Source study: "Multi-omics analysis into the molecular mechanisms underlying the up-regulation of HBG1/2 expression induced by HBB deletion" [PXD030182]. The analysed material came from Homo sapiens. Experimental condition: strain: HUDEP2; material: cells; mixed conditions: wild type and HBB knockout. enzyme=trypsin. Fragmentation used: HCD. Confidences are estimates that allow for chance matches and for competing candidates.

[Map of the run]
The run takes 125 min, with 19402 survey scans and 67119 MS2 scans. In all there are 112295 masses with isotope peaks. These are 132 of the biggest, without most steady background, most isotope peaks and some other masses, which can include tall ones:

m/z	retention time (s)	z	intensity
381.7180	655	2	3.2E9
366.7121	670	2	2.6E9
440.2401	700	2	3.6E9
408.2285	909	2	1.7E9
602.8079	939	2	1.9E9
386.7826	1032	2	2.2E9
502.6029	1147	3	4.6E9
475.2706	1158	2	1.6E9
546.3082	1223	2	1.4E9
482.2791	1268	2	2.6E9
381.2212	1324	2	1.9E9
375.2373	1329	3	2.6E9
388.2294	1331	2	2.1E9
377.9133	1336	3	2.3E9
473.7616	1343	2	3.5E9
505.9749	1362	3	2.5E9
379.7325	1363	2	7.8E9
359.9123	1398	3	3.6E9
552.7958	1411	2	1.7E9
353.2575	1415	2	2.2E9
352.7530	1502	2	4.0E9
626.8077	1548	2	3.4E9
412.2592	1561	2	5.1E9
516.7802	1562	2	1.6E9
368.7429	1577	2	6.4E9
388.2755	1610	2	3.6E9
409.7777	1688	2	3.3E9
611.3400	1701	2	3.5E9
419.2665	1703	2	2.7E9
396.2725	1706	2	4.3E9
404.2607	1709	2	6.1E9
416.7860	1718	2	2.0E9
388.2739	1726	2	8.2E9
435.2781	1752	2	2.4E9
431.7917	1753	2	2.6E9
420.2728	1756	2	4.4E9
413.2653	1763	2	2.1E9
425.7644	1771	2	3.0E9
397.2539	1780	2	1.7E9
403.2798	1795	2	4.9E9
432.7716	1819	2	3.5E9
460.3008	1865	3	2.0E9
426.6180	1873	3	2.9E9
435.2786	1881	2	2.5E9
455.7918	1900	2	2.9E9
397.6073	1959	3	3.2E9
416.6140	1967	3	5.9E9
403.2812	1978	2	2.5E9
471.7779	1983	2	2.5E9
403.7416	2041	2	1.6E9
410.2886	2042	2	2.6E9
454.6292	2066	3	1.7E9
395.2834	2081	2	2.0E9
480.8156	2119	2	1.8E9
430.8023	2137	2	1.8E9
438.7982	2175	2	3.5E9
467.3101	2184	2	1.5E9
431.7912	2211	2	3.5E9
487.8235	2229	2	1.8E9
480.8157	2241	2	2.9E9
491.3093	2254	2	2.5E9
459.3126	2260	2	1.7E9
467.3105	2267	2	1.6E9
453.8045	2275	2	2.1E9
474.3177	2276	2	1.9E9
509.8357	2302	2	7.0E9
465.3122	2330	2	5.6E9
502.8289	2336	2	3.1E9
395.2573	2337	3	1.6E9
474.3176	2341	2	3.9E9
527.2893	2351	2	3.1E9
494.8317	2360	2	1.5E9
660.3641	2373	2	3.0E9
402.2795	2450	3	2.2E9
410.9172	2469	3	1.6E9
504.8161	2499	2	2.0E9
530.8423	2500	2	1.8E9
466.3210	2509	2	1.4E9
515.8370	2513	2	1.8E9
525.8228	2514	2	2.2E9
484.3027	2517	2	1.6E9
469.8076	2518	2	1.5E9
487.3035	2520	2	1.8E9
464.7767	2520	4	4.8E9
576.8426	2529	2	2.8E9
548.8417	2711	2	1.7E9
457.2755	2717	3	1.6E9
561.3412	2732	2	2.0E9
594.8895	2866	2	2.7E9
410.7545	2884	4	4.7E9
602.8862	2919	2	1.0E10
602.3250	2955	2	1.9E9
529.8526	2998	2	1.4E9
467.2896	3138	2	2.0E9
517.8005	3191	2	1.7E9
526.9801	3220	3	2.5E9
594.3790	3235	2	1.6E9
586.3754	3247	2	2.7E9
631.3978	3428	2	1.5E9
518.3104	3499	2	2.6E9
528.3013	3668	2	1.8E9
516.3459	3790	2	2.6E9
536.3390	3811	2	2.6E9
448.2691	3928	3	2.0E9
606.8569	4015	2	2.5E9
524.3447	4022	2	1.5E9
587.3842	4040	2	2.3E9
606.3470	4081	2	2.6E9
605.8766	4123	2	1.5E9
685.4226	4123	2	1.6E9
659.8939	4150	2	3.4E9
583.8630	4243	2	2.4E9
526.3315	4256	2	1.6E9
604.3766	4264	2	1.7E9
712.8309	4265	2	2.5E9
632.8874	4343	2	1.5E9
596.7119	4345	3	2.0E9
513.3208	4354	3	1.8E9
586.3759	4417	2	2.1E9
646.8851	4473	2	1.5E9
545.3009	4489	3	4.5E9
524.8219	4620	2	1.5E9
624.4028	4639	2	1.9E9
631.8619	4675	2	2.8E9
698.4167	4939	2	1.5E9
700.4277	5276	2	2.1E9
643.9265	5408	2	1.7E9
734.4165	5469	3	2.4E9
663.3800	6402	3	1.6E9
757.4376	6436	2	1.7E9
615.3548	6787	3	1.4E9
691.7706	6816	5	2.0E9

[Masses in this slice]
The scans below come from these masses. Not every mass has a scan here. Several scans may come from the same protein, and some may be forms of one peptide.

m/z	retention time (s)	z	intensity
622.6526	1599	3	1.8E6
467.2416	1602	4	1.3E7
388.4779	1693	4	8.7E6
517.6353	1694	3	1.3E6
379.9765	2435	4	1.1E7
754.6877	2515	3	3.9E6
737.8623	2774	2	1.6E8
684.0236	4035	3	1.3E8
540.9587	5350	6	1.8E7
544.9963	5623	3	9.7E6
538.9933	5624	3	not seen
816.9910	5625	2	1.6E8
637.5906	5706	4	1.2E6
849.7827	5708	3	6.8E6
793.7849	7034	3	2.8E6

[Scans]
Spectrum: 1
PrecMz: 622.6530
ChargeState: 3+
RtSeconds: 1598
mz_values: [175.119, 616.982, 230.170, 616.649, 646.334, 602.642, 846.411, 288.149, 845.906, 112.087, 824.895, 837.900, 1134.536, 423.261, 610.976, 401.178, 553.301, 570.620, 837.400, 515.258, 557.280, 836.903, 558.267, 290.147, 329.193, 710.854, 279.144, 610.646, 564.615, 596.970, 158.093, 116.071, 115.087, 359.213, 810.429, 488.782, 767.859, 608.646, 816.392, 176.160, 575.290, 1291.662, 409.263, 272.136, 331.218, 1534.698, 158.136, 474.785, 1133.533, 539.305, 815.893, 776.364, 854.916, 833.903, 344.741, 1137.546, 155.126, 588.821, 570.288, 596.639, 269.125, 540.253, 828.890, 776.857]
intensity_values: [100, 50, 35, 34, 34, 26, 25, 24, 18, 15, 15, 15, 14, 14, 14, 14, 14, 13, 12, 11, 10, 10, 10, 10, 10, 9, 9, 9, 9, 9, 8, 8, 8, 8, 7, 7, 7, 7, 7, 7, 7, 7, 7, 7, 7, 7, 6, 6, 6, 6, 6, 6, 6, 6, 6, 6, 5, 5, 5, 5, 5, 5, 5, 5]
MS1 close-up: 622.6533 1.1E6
Ions assigned: 112.087 = imm. R-NH3, 158.093 = y1-NH3, 175.119 = y1, 230.170 = cleaved tag, 272.136 = y2-H2O, 279.144 = y4-H2O(2+), 288.149 = y4(2+), 290.147 = y2, 331.218 = a1, 359.213 = b1, 401.178 = internal DER, 423.261 = b3(2+), 488.782 = b4(2+), 553.301 = b5(2+), 557.280 = y4-H2O, 558.267 = y4-NH3, 575.290 = y4, 588.821 = b6(2+), 616.649 = p-H2O(3+), 616.982 = p-NH3(3+), 646.334 = b7(2+), 710.854 = b8(2+), 837.900 = b10-NH3(2+), 1291.662 = b7
First choice: [+229.1629]-EK[+229.1629]EMEADERDR
Estimated confidence: 0.99

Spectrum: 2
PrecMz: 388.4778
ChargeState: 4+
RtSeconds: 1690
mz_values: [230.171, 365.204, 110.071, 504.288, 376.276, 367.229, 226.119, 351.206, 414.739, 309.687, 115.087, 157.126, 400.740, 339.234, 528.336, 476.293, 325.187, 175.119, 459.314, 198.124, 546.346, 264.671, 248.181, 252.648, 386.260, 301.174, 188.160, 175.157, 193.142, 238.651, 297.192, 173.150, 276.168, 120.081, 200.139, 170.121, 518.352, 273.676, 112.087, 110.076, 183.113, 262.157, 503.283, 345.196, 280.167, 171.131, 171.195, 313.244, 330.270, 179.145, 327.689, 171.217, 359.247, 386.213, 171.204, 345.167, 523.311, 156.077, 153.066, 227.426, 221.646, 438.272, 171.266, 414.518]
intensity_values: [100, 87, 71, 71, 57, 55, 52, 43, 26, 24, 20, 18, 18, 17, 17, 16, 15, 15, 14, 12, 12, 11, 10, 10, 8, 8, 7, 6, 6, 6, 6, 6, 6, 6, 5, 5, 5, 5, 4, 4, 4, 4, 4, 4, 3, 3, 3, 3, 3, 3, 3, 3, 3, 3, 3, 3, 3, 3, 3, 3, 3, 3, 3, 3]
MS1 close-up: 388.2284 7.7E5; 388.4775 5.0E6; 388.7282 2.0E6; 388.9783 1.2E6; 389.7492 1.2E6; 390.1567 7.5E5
Ions assigned: 110.071 = imm. H, 198.124 = internal PQ-CO, 226.119 = internal PQ, 230.171 = cleaved tag, 252.648 = b2(2+), 262.157 = y2(2+), 301.174 = b3(2+), 325.187 = internal PQV, 339.234 = a1, 359.247 = y1-NH3, 365.204 = b4(2+), 367.229 = b1, 376.276 = y1, 414.739 = b5(2+), 438.272 = internal PQVL, 459.314 = y2-CH4SO, 476.293 = a2, 504.288 = b2, 523.311 = y2, 546.346 = y3-CH4SO
First choice: [+229.1629]-HHPQVLSM[+15.9949]K[+229.1629]
Estimated confidence: 0.99

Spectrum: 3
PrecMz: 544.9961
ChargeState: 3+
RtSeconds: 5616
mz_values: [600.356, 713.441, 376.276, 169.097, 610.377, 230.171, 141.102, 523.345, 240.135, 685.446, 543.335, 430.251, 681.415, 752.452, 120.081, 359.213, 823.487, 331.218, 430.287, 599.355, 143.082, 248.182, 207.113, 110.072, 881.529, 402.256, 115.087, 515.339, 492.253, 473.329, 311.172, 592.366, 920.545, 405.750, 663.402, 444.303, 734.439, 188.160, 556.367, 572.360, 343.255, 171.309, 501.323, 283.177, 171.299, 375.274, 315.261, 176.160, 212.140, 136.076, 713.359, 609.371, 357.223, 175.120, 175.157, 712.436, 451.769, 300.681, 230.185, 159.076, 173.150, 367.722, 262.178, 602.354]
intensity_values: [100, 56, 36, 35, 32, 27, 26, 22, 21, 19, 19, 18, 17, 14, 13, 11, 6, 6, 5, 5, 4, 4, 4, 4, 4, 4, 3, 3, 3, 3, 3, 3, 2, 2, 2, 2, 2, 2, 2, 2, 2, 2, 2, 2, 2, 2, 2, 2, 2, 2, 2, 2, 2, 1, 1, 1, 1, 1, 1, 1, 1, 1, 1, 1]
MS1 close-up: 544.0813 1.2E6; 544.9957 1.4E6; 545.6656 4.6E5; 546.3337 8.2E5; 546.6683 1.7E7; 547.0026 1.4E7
Ions assigned: 115.087 = internal AA-CO, 120.081 = imm. F, 141.102 = internal PA-CO, 143.082 = internal AA, 159.076 = internal AS, 169.097 = internal PA, 230.171 = cleaved tag, 240.135 = internal PAA, 262.178 = y2(2+), 311.172 = internal PAAA, 331.218 = a1, 359.213 = b1, 367.722 = y5-H2O(2+), 376.276 = y1, 402.256 = a2, 430.251 = b2, 451.769 = y7-H2O(2+), 515.339 = a3, 523.345 = y2, 543.335 = b3, 572.360 = a4, 592.366 = y3-H2O, 600.356 = b4, 610.377 = y3, 663.402 = y4-H2O, 681.415 = y4, 685.446 = a5, 713.441 = b5, 734.439 = y5-H2O, 752.452 = y5, 823.487 = y6, 881.529 = b7, 920.545 = y7
First choice: [+229.1629]-EALGIPAAASFK[+229.1629]
Estimated confidence: 0.99

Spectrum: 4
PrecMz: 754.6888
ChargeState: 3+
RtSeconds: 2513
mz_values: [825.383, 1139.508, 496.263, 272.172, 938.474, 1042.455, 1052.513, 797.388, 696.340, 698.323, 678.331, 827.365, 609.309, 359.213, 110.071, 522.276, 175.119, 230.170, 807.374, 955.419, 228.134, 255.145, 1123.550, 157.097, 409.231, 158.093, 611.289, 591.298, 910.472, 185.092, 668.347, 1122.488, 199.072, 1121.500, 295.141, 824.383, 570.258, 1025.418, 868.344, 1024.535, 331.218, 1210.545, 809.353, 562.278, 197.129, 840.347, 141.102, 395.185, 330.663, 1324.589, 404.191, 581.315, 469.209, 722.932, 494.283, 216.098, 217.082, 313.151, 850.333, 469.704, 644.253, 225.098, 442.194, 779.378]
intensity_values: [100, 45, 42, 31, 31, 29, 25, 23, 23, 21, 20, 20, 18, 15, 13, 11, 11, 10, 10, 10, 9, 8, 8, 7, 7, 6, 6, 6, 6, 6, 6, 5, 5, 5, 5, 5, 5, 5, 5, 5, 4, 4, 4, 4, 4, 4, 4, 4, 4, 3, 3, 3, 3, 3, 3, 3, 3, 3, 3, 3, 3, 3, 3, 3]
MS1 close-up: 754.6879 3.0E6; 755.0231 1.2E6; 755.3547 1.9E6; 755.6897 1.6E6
Ions assigned: 110.071 = imm. H, 157.097 = internal PS-CO, 158.093 = y1-NH3, 175.119 = y1, 185.092 = internal PS, 199.072 = internal SE-H2O, 216.098 = internal SQ, 217.082 = internal SE, 225.098 = internal SH, 228.134 = internal LN, 230.170 = cleaved tag, 255.145 = y2-NH3, 272.172 = y2, 295.141 = internal PSQ-H2O, 313.151 = internal PSQ, 331.218 = a1, 359.213 = b1, 409.231 = y3, 442.194 = internal PSQE, 469.209 = y8-H2O(2+), 469.704 = y8-NH3(2+), 494.283 = a2, 496.263 = y4, 522.276 = b2, 570.258 = y10(2+), 581.315 = a3, 591.298 = b3-H2O, 609.309 = b3, 611.289 = y5, 644.253 = internal PSQESD, 668.347 = a4, 678.331 = b4-H2O, 696.340 = b4, 698.323 = y6, 797.388 = a5, 807.374 = b5-H2O, 809.353 = y7-H2O, 825.383 = b5, 827.365 = y7, 910.472 = a6, 938.474 = b6, 955.419 = y8, 1042.455 = y9, 1052.513 = b7, 1121.500 = y10-H2O, 1122.488 = y10-NH3, 1123.550 = b8, 1139.508 = y10, 1210.545 = y11, 1324.589 = y12
First choice: [+229.1629]-EYSSELNAPSQESDSHPR
Estimated confidence: 0.99

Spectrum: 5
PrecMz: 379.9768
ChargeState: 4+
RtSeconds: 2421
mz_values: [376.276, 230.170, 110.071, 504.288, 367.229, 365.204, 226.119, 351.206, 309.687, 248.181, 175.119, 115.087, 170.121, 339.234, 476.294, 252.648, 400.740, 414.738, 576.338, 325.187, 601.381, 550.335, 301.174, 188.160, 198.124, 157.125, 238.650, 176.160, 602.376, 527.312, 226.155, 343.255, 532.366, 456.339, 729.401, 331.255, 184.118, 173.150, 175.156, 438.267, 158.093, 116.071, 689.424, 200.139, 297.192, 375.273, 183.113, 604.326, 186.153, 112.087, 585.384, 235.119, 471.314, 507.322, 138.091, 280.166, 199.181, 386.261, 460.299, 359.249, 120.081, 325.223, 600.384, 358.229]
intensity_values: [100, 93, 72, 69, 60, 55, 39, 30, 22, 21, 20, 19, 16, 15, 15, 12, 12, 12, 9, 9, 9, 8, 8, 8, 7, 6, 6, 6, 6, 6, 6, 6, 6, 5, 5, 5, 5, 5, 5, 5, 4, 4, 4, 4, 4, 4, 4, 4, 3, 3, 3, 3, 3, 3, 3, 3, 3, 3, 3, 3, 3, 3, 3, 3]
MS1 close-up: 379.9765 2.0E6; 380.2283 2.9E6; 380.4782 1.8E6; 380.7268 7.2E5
Against scan 2, the neutral mass is about 34.00 Da lighter. Recurring here: that scan's b1, b2, b2(2+), b3(2+), b4(2+), b5(2+) and y1.
Ions assigned: 110.071 = imm. H, 183.113 = internal LS[-18.0106], 184.118 = b1(2+), 198.124 = internal PQ-CO, 226.119 = internal PQ, 230.170 = cleaved tag, 235.119 = internal HP, 252.648 = b2(2+), 301.174 = b3(2+), 325.187 = internal PQV, 339.234 = a1, 359.249 = y1-NH3, 365.204 = b4(2+), 367.229 = b1, 376.276 = y1, 414.738 = b5(2+), 476.294 = a2, 504.288 = b2, 507.322 = y2, 576.338 = y3, 689.424 = y4, 729.401 = b4
First choice: [+229.1629]-HHPQVLS[-18.0106]MK[+229.1629]
Estimated confidence: 0.90

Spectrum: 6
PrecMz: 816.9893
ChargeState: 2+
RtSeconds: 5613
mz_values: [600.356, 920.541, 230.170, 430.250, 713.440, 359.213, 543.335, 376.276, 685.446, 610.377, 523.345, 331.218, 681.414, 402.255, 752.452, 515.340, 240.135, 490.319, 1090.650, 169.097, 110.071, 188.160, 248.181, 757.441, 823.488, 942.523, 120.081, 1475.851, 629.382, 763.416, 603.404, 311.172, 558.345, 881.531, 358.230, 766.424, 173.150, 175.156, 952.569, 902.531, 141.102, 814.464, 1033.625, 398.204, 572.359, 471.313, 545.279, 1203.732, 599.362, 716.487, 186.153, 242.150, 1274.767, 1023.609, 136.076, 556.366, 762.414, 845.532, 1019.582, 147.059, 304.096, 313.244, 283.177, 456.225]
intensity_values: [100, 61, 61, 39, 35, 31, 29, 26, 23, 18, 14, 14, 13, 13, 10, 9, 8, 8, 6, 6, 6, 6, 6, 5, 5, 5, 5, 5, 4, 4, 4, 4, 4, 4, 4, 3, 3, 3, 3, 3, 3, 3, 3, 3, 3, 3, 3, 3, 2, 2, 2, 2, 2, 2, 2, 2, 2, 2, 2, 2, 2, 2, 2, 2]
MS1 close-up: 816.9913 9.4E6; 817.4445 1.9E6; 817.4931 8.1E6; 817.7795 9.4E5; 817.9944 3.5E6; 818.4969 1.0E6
The same neutral mass as scan 3, at another charge and at about the same time. The peaks in common include scan 3's b7, y1, y2, y3, y4, y5, y6 and y7.
Ions assigned: 120.081 = imm. F, 141.102 = internal PA-CO, 169.097 = internal PA, 230.170 = cleaved tag, 240.135 = internal PAA, 242.150 = internal ALG, 311.172 = internal PAAA, 331.218 = a1, 359.213 = b1, 376.276 = y1, 398.204 = internal PAAAS, 402.255 = a2, 430.250 = b2, 515.340 = a3, 523.345 = y2, 543.335 = b3, 572.359 = a4, 600.356 = b4, 610.377 = y3, 681.414 = y4, 685.446 = a5, 713.440 = b5, 752.452 = y5, 823.488 = y6, 881.531 = b7, 902.531 = y7-H2O, 920.541 = y7, 952.569 = b8, 1023.609 = b9, 1033.625 = y8, 1090.650 = y9, 1203.732 = y10, 1274.767 = y11
First choice: [+229.1629]-EALGIPAAASFK[+229.1629]
Estimated confidence: 0.99

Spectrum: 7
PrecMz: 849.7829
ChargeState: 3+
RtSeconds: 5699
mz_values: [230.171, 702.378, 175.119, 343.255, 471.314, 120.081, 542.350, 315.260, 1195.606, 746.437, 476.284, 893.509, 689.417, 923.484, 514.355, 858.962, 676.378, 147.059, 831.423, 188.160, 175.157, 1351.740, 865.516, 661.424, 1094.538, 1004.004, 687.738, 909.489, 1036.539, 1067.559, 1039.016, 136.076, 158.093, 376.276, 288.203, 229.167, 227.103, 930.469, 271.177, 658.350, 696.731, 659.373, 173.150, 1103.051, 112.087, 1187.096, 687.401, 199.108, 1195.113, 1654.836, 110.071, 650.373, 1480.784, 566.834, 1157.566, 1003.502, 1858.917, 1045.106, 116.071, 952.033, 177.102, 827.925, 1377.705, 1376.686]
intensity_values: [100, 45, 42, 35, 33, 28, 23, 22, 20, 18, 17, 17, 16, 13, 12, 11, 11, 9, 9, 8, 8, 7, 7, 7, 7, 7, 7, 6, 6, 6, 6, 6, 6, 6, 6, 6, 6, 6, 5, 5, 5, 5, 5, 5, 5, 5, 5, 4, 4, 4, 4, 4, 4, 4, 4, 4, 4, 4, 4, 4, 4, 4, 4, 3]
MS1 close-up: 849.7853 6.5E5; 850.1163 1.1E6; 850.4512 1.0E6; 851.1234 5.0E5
Ions assigned: 112.087 = imm. R-NH3, 120.081 = imm. F, 136.076 = imm. Y, 158.093 = y1-NH3, 175.119 = y1, 199.108 = internal EP-CO, 227.103 = internal EP, 230.171 = cleaved tag, 271.177 = y2-NH3, 288.203 = y2, 315.260 = a1, 343.255 = b1, 471.314 = b2, 476.284 = y4, 514.355 = a3, 542.350 = b3, 650.373 = internal EYK[+229.1629], 661.424 = a4, 676.378 = y9(2+), 689.417 = b4, 702.378 = y6, 746.437 = b5, 827.925 = y11(2+), 831.423 = y7, 858.962 = b10(2+), 865.516 = a6, 893.509 = b6, 923.484 = b11(2+), 1003.502 = y14(2+), 1004.004 = y14(2+) isotope, 1036.539 = b13(2+), 1039.016 = y15(2+), 1067.559 = b7, 1094.538 = y16-NH3(2+), 1103.051 = y16(2+), 1351.740 = y9, 1480.784 = y10, 1654.836 = y11, 1858.917 = y13
First choice: [+229.1629]-LQAFGFC[+71.0371]EYK[+229.1629]EPESTLR
Estimated confidence: 0.90

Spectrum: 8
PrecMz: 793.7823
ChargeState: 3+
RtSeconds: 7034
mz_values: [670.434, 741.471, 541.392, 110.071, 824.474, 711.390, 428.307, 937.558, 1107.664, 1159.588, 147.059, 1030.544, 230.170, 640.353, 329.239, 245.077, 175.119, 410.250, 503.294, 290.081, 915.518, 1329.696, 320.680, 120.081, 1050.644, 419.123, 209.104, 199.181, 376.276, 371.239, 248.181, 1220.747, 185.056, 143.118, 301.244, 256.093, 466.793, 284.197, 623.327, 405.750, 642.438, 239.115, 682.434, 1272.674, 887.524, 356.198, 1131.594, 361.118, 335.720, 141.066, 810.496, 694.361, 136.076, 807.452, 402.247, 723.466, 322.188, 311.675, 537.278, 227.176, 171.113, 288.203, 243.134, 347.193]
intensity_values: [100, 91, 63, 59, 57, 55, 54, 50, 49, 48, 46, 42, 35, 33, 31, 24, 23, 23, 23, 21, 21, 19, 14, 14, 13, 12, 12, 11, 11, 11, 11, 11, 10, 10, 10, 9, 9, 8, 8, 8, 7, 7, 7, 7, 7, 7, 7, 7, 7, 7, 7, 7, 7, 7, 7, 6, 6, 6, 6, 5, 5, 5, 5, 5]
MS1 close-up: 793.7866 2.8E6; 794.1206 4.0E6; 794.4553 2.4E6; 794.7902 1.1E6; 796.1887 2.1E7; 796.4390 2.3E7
Ions assigned: 110.071 = imm. H, 143.118 = internal LG-CO, 171.113 = internal LG, 175.119 = y1, 199.181 = internal II-CO, 209.104 = internal AH, 227.176 = internal II, 230.170 = cleaved tag, 239.115 = internal HT, 243.134 = internal IE, 245.077 = internal DE, 284.197 = internal LGI, 288.203 = y2, 290.081 = internal C[+71.0371]D, 301.244 = a1, 311.675 = y5-H2O(2+), 320.680 = y5(2+), 322.188 = internal LAH, 329.239 = b1, 347.193 = y6-H2O(2+), 356.198 = y6(2+), 361.118 = internal AC[+71.0371]D, 402.247 = y3, 419.123 = internal C[+71.0371]DE, 428.307 = b2, 503.294 = y4, 541.392 = b3, 623.327 = y5-NH3, 640.353 = y5, 642.438 = a4, 670.434 = b4, 694.361 = y6-NH3, 711.390 = y6, 723.466 = b5-H2O, 741.471 = b5, 807.452 = y7-NH3, 824.474 = y7, 887.524 = a6, 915.518 = b6, 937.558 = y8, 1030.544 = b7, 1050.644 = y9, 1107.664 = y10, 1131.594 = a8, 1159.588 = b8, 1220.747 = y11, 1272.674 = b9, 1329.696 = b10
First choice: [+229.1629]-VVIEAC[+71.0371]DELGIILAHTNLR
Estimated confidence: 0.90

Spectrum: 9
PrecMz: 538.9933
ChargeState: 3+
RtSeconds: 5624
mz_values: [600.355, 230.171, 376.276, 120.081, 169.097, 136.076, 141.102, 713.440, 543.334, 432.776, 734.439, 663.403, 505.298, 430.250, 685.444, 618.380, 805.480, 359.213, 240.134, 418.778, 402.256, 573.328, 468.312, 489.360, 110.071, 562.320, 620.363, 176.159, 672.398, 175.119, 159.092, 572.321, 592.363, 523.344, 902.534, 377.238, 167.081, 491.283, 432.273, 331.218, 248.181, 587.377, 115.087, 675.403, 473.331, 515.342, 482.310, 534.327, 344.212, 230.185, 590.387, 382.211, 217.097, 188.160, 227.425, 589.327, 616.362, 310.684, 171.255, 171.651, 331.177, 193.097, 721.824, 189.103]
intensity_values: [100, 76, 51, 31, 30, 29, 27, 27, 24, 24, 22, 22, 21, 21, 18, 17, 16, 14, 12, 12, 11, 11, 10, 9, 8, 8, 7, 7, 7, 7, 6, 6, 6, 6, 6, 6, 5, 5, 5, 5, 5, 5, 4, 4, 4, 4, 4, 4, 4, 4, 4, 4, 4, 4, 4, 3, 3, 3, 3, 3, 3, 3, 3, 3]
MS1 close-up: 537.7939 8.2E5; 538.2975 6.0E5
Against scan 6, the neutral mass is about 18.01 Da lighter. Recurring here: scan 6's b1, b2, b3, b4, b5, y1 and y2. Moved by the same mass: scan 6's y3 to 592.363, y4 to 663.403, y5 to 734.439, y6 to 805.480, y7 to 902.534.
Ions assigned: 120.081 = imm. F, 141.102 = internal PA-CO, 169.097 = internal PA, 189.103 = internal S[-18.0106]F-CO, 217.097 = internal S[-18.0106]F, 230.171 = cleaved tag, 240.134 = internal PAA, 331.218 = a1, 359.213 = b1, 376.276 = y1, 402.256 = a2, 430.250 = b2, 515.342 = a3, 523.344 = y2, 543.334 = b3, 592.363 = y3, 600.355 = b4, 663.403 = y4, 685.444 = a5, 713.440 = b5, 734.439 = y5, 805.480 = y6, 902.534 = y7
First choice: [+229.1629]-EALGIPAAAS[-18.0106]FK[+229.1629]
Estimated confidence: 0.90

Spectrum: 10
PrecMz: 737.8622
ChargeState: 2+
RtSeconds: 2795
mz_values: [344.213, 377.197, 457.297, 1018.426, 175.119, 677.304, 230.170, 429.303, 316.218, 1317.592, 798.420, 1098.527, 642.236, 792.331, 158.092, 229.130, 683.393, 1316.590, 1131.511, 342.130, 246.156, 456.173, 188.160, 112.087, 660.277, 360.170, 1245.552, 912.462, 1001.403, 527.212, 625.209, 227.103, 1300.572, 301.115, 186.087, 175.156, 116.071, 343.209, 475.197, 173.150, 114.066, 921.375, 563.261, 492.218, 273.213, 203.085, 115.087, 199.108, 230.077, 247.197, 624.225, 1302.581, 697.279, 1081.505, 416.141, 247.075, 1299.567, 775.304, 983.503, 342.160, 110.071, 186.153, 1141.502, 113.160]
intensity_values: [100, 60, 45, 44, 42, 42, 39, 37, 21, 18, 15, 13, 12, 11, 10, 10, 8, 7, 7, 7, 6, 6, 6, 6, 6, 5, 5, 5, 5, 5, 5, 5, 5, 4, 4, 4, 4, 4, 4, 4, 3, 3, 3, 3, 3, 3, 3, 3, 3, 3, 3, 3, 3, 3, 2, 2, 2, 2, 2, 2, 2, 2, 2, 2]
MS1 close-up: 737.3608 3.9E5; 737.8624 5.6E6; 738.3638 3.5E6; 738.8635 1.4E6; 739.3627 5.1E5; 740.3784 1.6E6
Ions assigned: 112.087 = imm. R-NH3, 158.092 = y1-NH3, 175.119 = y1, 186.087 = internal NA, 199.108 = internal PE-CO, 203.085 = internal MA, 227.103 = internal PE, 229.130 = y2-NH3, 230.077 = internal DN, 230.170 = cleaved tag, 246.156 = y2, 247.075 = internal DM, 301.115 = internal DNA, 316.218 = a1, 342.130 = internal PED, 344.213 = b1, 360.170 = y3-NH3, 377.197 = y3, 416.141 = internal DNAD, 429.303 = a2, 456.173 = internal PEDN, 457.297 = b2, 475.197 = y4-NH3, 527.212 = internal PEDNA, 563.261 = y5, 642.236 = internal PEDNAD, 660.277 = y6-NH3, 677.304 = y6, 683.393 = b4, 775.304 = y7-NH3, 792.331 = y7, 798.420 = b5, 912.462 = b6, 921.375 = y8, 983.503 = b7, 1001.403 = y9-NH3, 1018.426 = y9, 1081.505 = b8-NH3, 1098.527 = b8, 1131.511 = y10
First choice: [+229.1629]-NIPEDNADMAR
Estimated confidence: 0.99

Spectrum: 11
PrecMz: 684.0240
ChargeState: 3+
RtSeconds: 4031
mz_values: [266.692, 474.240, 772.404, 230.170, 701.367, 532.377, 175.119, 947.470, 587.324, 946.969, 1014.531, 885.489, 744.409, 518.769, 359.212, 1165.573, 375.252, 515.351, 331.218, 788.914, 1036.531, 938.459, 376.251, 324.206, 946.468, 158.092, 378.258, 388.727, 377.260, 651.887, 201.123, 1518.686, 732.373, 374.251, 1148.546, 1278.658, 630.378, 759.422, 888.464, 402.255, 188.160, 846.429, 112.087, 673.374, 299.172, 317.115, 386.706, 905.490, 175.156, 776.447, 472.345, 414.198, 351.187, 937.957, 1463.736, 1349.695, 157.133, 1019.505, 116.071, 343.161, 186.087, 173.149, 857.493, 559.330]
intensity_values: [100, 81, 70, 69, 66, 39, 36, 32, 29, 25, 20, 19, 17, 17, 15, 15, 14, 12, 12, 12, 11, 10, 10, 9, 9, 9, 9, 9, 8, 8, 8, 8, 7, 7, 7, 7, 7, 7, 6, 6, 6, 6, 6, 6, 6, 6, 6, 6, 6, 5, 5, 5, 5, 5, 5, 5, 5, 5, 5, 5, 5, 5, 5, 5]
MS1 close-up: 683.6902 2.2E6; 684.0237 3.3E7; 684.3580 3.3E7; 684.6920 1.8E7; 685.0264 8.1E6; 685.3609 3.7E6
Ions assigned: 112.087 = imm. R-NH3, 158.092 = y1-NH3, 175.119 = y1, 186.087 = internal NA, 230.170 = cleaved tag, 266.692 = y2(2+), 299.172 = internal INA, 324.206 = y3(2+), 331.218 = a1, 343.161 = internal DIN, 359.212 = b1, 388.727 = y4(2+), 414.198 = internal DINA, 474.240 = b2, 515.351 = y2-NH3, 518.769 = y6(2+), 532.377 = y2, 559.330 = a3, 587.324 = b3, 630.378 = y3-NH3, 673.374 = a4, 701.367 = b4, 732.373 = y10(2+), 744.409 = a5, 759.422 = y4-NH3, 772.404 = b5, 776.447 = y4, 788.914 = y11(2+), 846.429 = y12(2+), 857.493 = a6, 885.489 = b6, 888.464 = y5-NH3, 905.490 = y5, 1014.531 = b7, 1019.505 = y6-NH3, 1036.531 = y6, 1148.546 = y7-NH3, 1165.573 = y7, 1278.658 = y8, 1349.695 = y9, 1463.736 = y10, 1518.686 = b11
First choice: [+229.1629]-EDINAIEMEEDK[+229.1629]R
Estimated confidence: 0.99

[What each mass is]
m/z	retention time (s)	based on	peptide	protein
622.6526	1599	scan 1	[+229.1629]-EK[+229.1629]EMEADERDR	RBM25
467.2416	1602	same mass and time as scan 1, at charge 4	[+229.1629]-EK[+229.1629]EMEADERDR	RBM25
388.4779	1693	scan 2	[+229.1629]-HHPQVLSM[+15.9949]K[+229.1629]	ATIC
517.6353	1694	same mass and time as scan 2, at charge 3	[+229.1629]-HHPQVLSM[+15.9949]K[+229.1629]	ATIC
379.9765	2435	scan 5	[+229.1629]-HHPQVLS[-18.0106]MK[+229.1629]	ATIC
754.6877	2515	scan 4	[+229.1629]-EYSSELNAPSQESDSHPR	RBM25
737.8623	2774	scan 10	[+229.1629]-NIPEDNADMAR	ATIC
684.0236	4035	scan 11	[+229.1629]-EDINAIEMEEDK[+229.1629]R	RBM25
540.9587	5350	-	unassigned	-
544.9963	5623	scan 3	[+229.1629]-EALGIPAAASFK[+229.1629]	ATIC
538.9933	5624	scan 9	[+229.1629]-EALGIPAAAS[-18.0106]FK[+229.1629]	ATIC
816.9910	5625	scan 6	[+229.1629]-EALGIPAAASFK[+229.1629]	ATIC
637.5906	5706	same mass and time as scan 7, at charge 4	[+229.1629]-LQAFGFC[+71.0371]EYK[+229.1629]EPESTLR	RBM25
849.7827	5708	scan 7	[+229.1629]-LQAFGFC[+71.0371]EYK[+229.1629]EPESTLR	RBM25
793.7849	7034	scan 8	[+229.1629]-VVIEAC[+71.0371]DELGIILAHTNLR	ATIC

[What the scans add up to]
- Scans 1, 4, 7 and 11: 4 peptides of RNA-binding protein 25 (RBM25, P49756). These scans cover residues 126-142, 217-234, 262-274 and 526-536 of its 843 residues.
- Scans 2, 3, 5, 6, 8, 9 and 10: 4 peptides of Bifunctional purine biosynthesis protein ATIC (ATIC, P31939). These scans cover residues 80-90, 255-266, 469-477 and 570-588 of its 592 residues.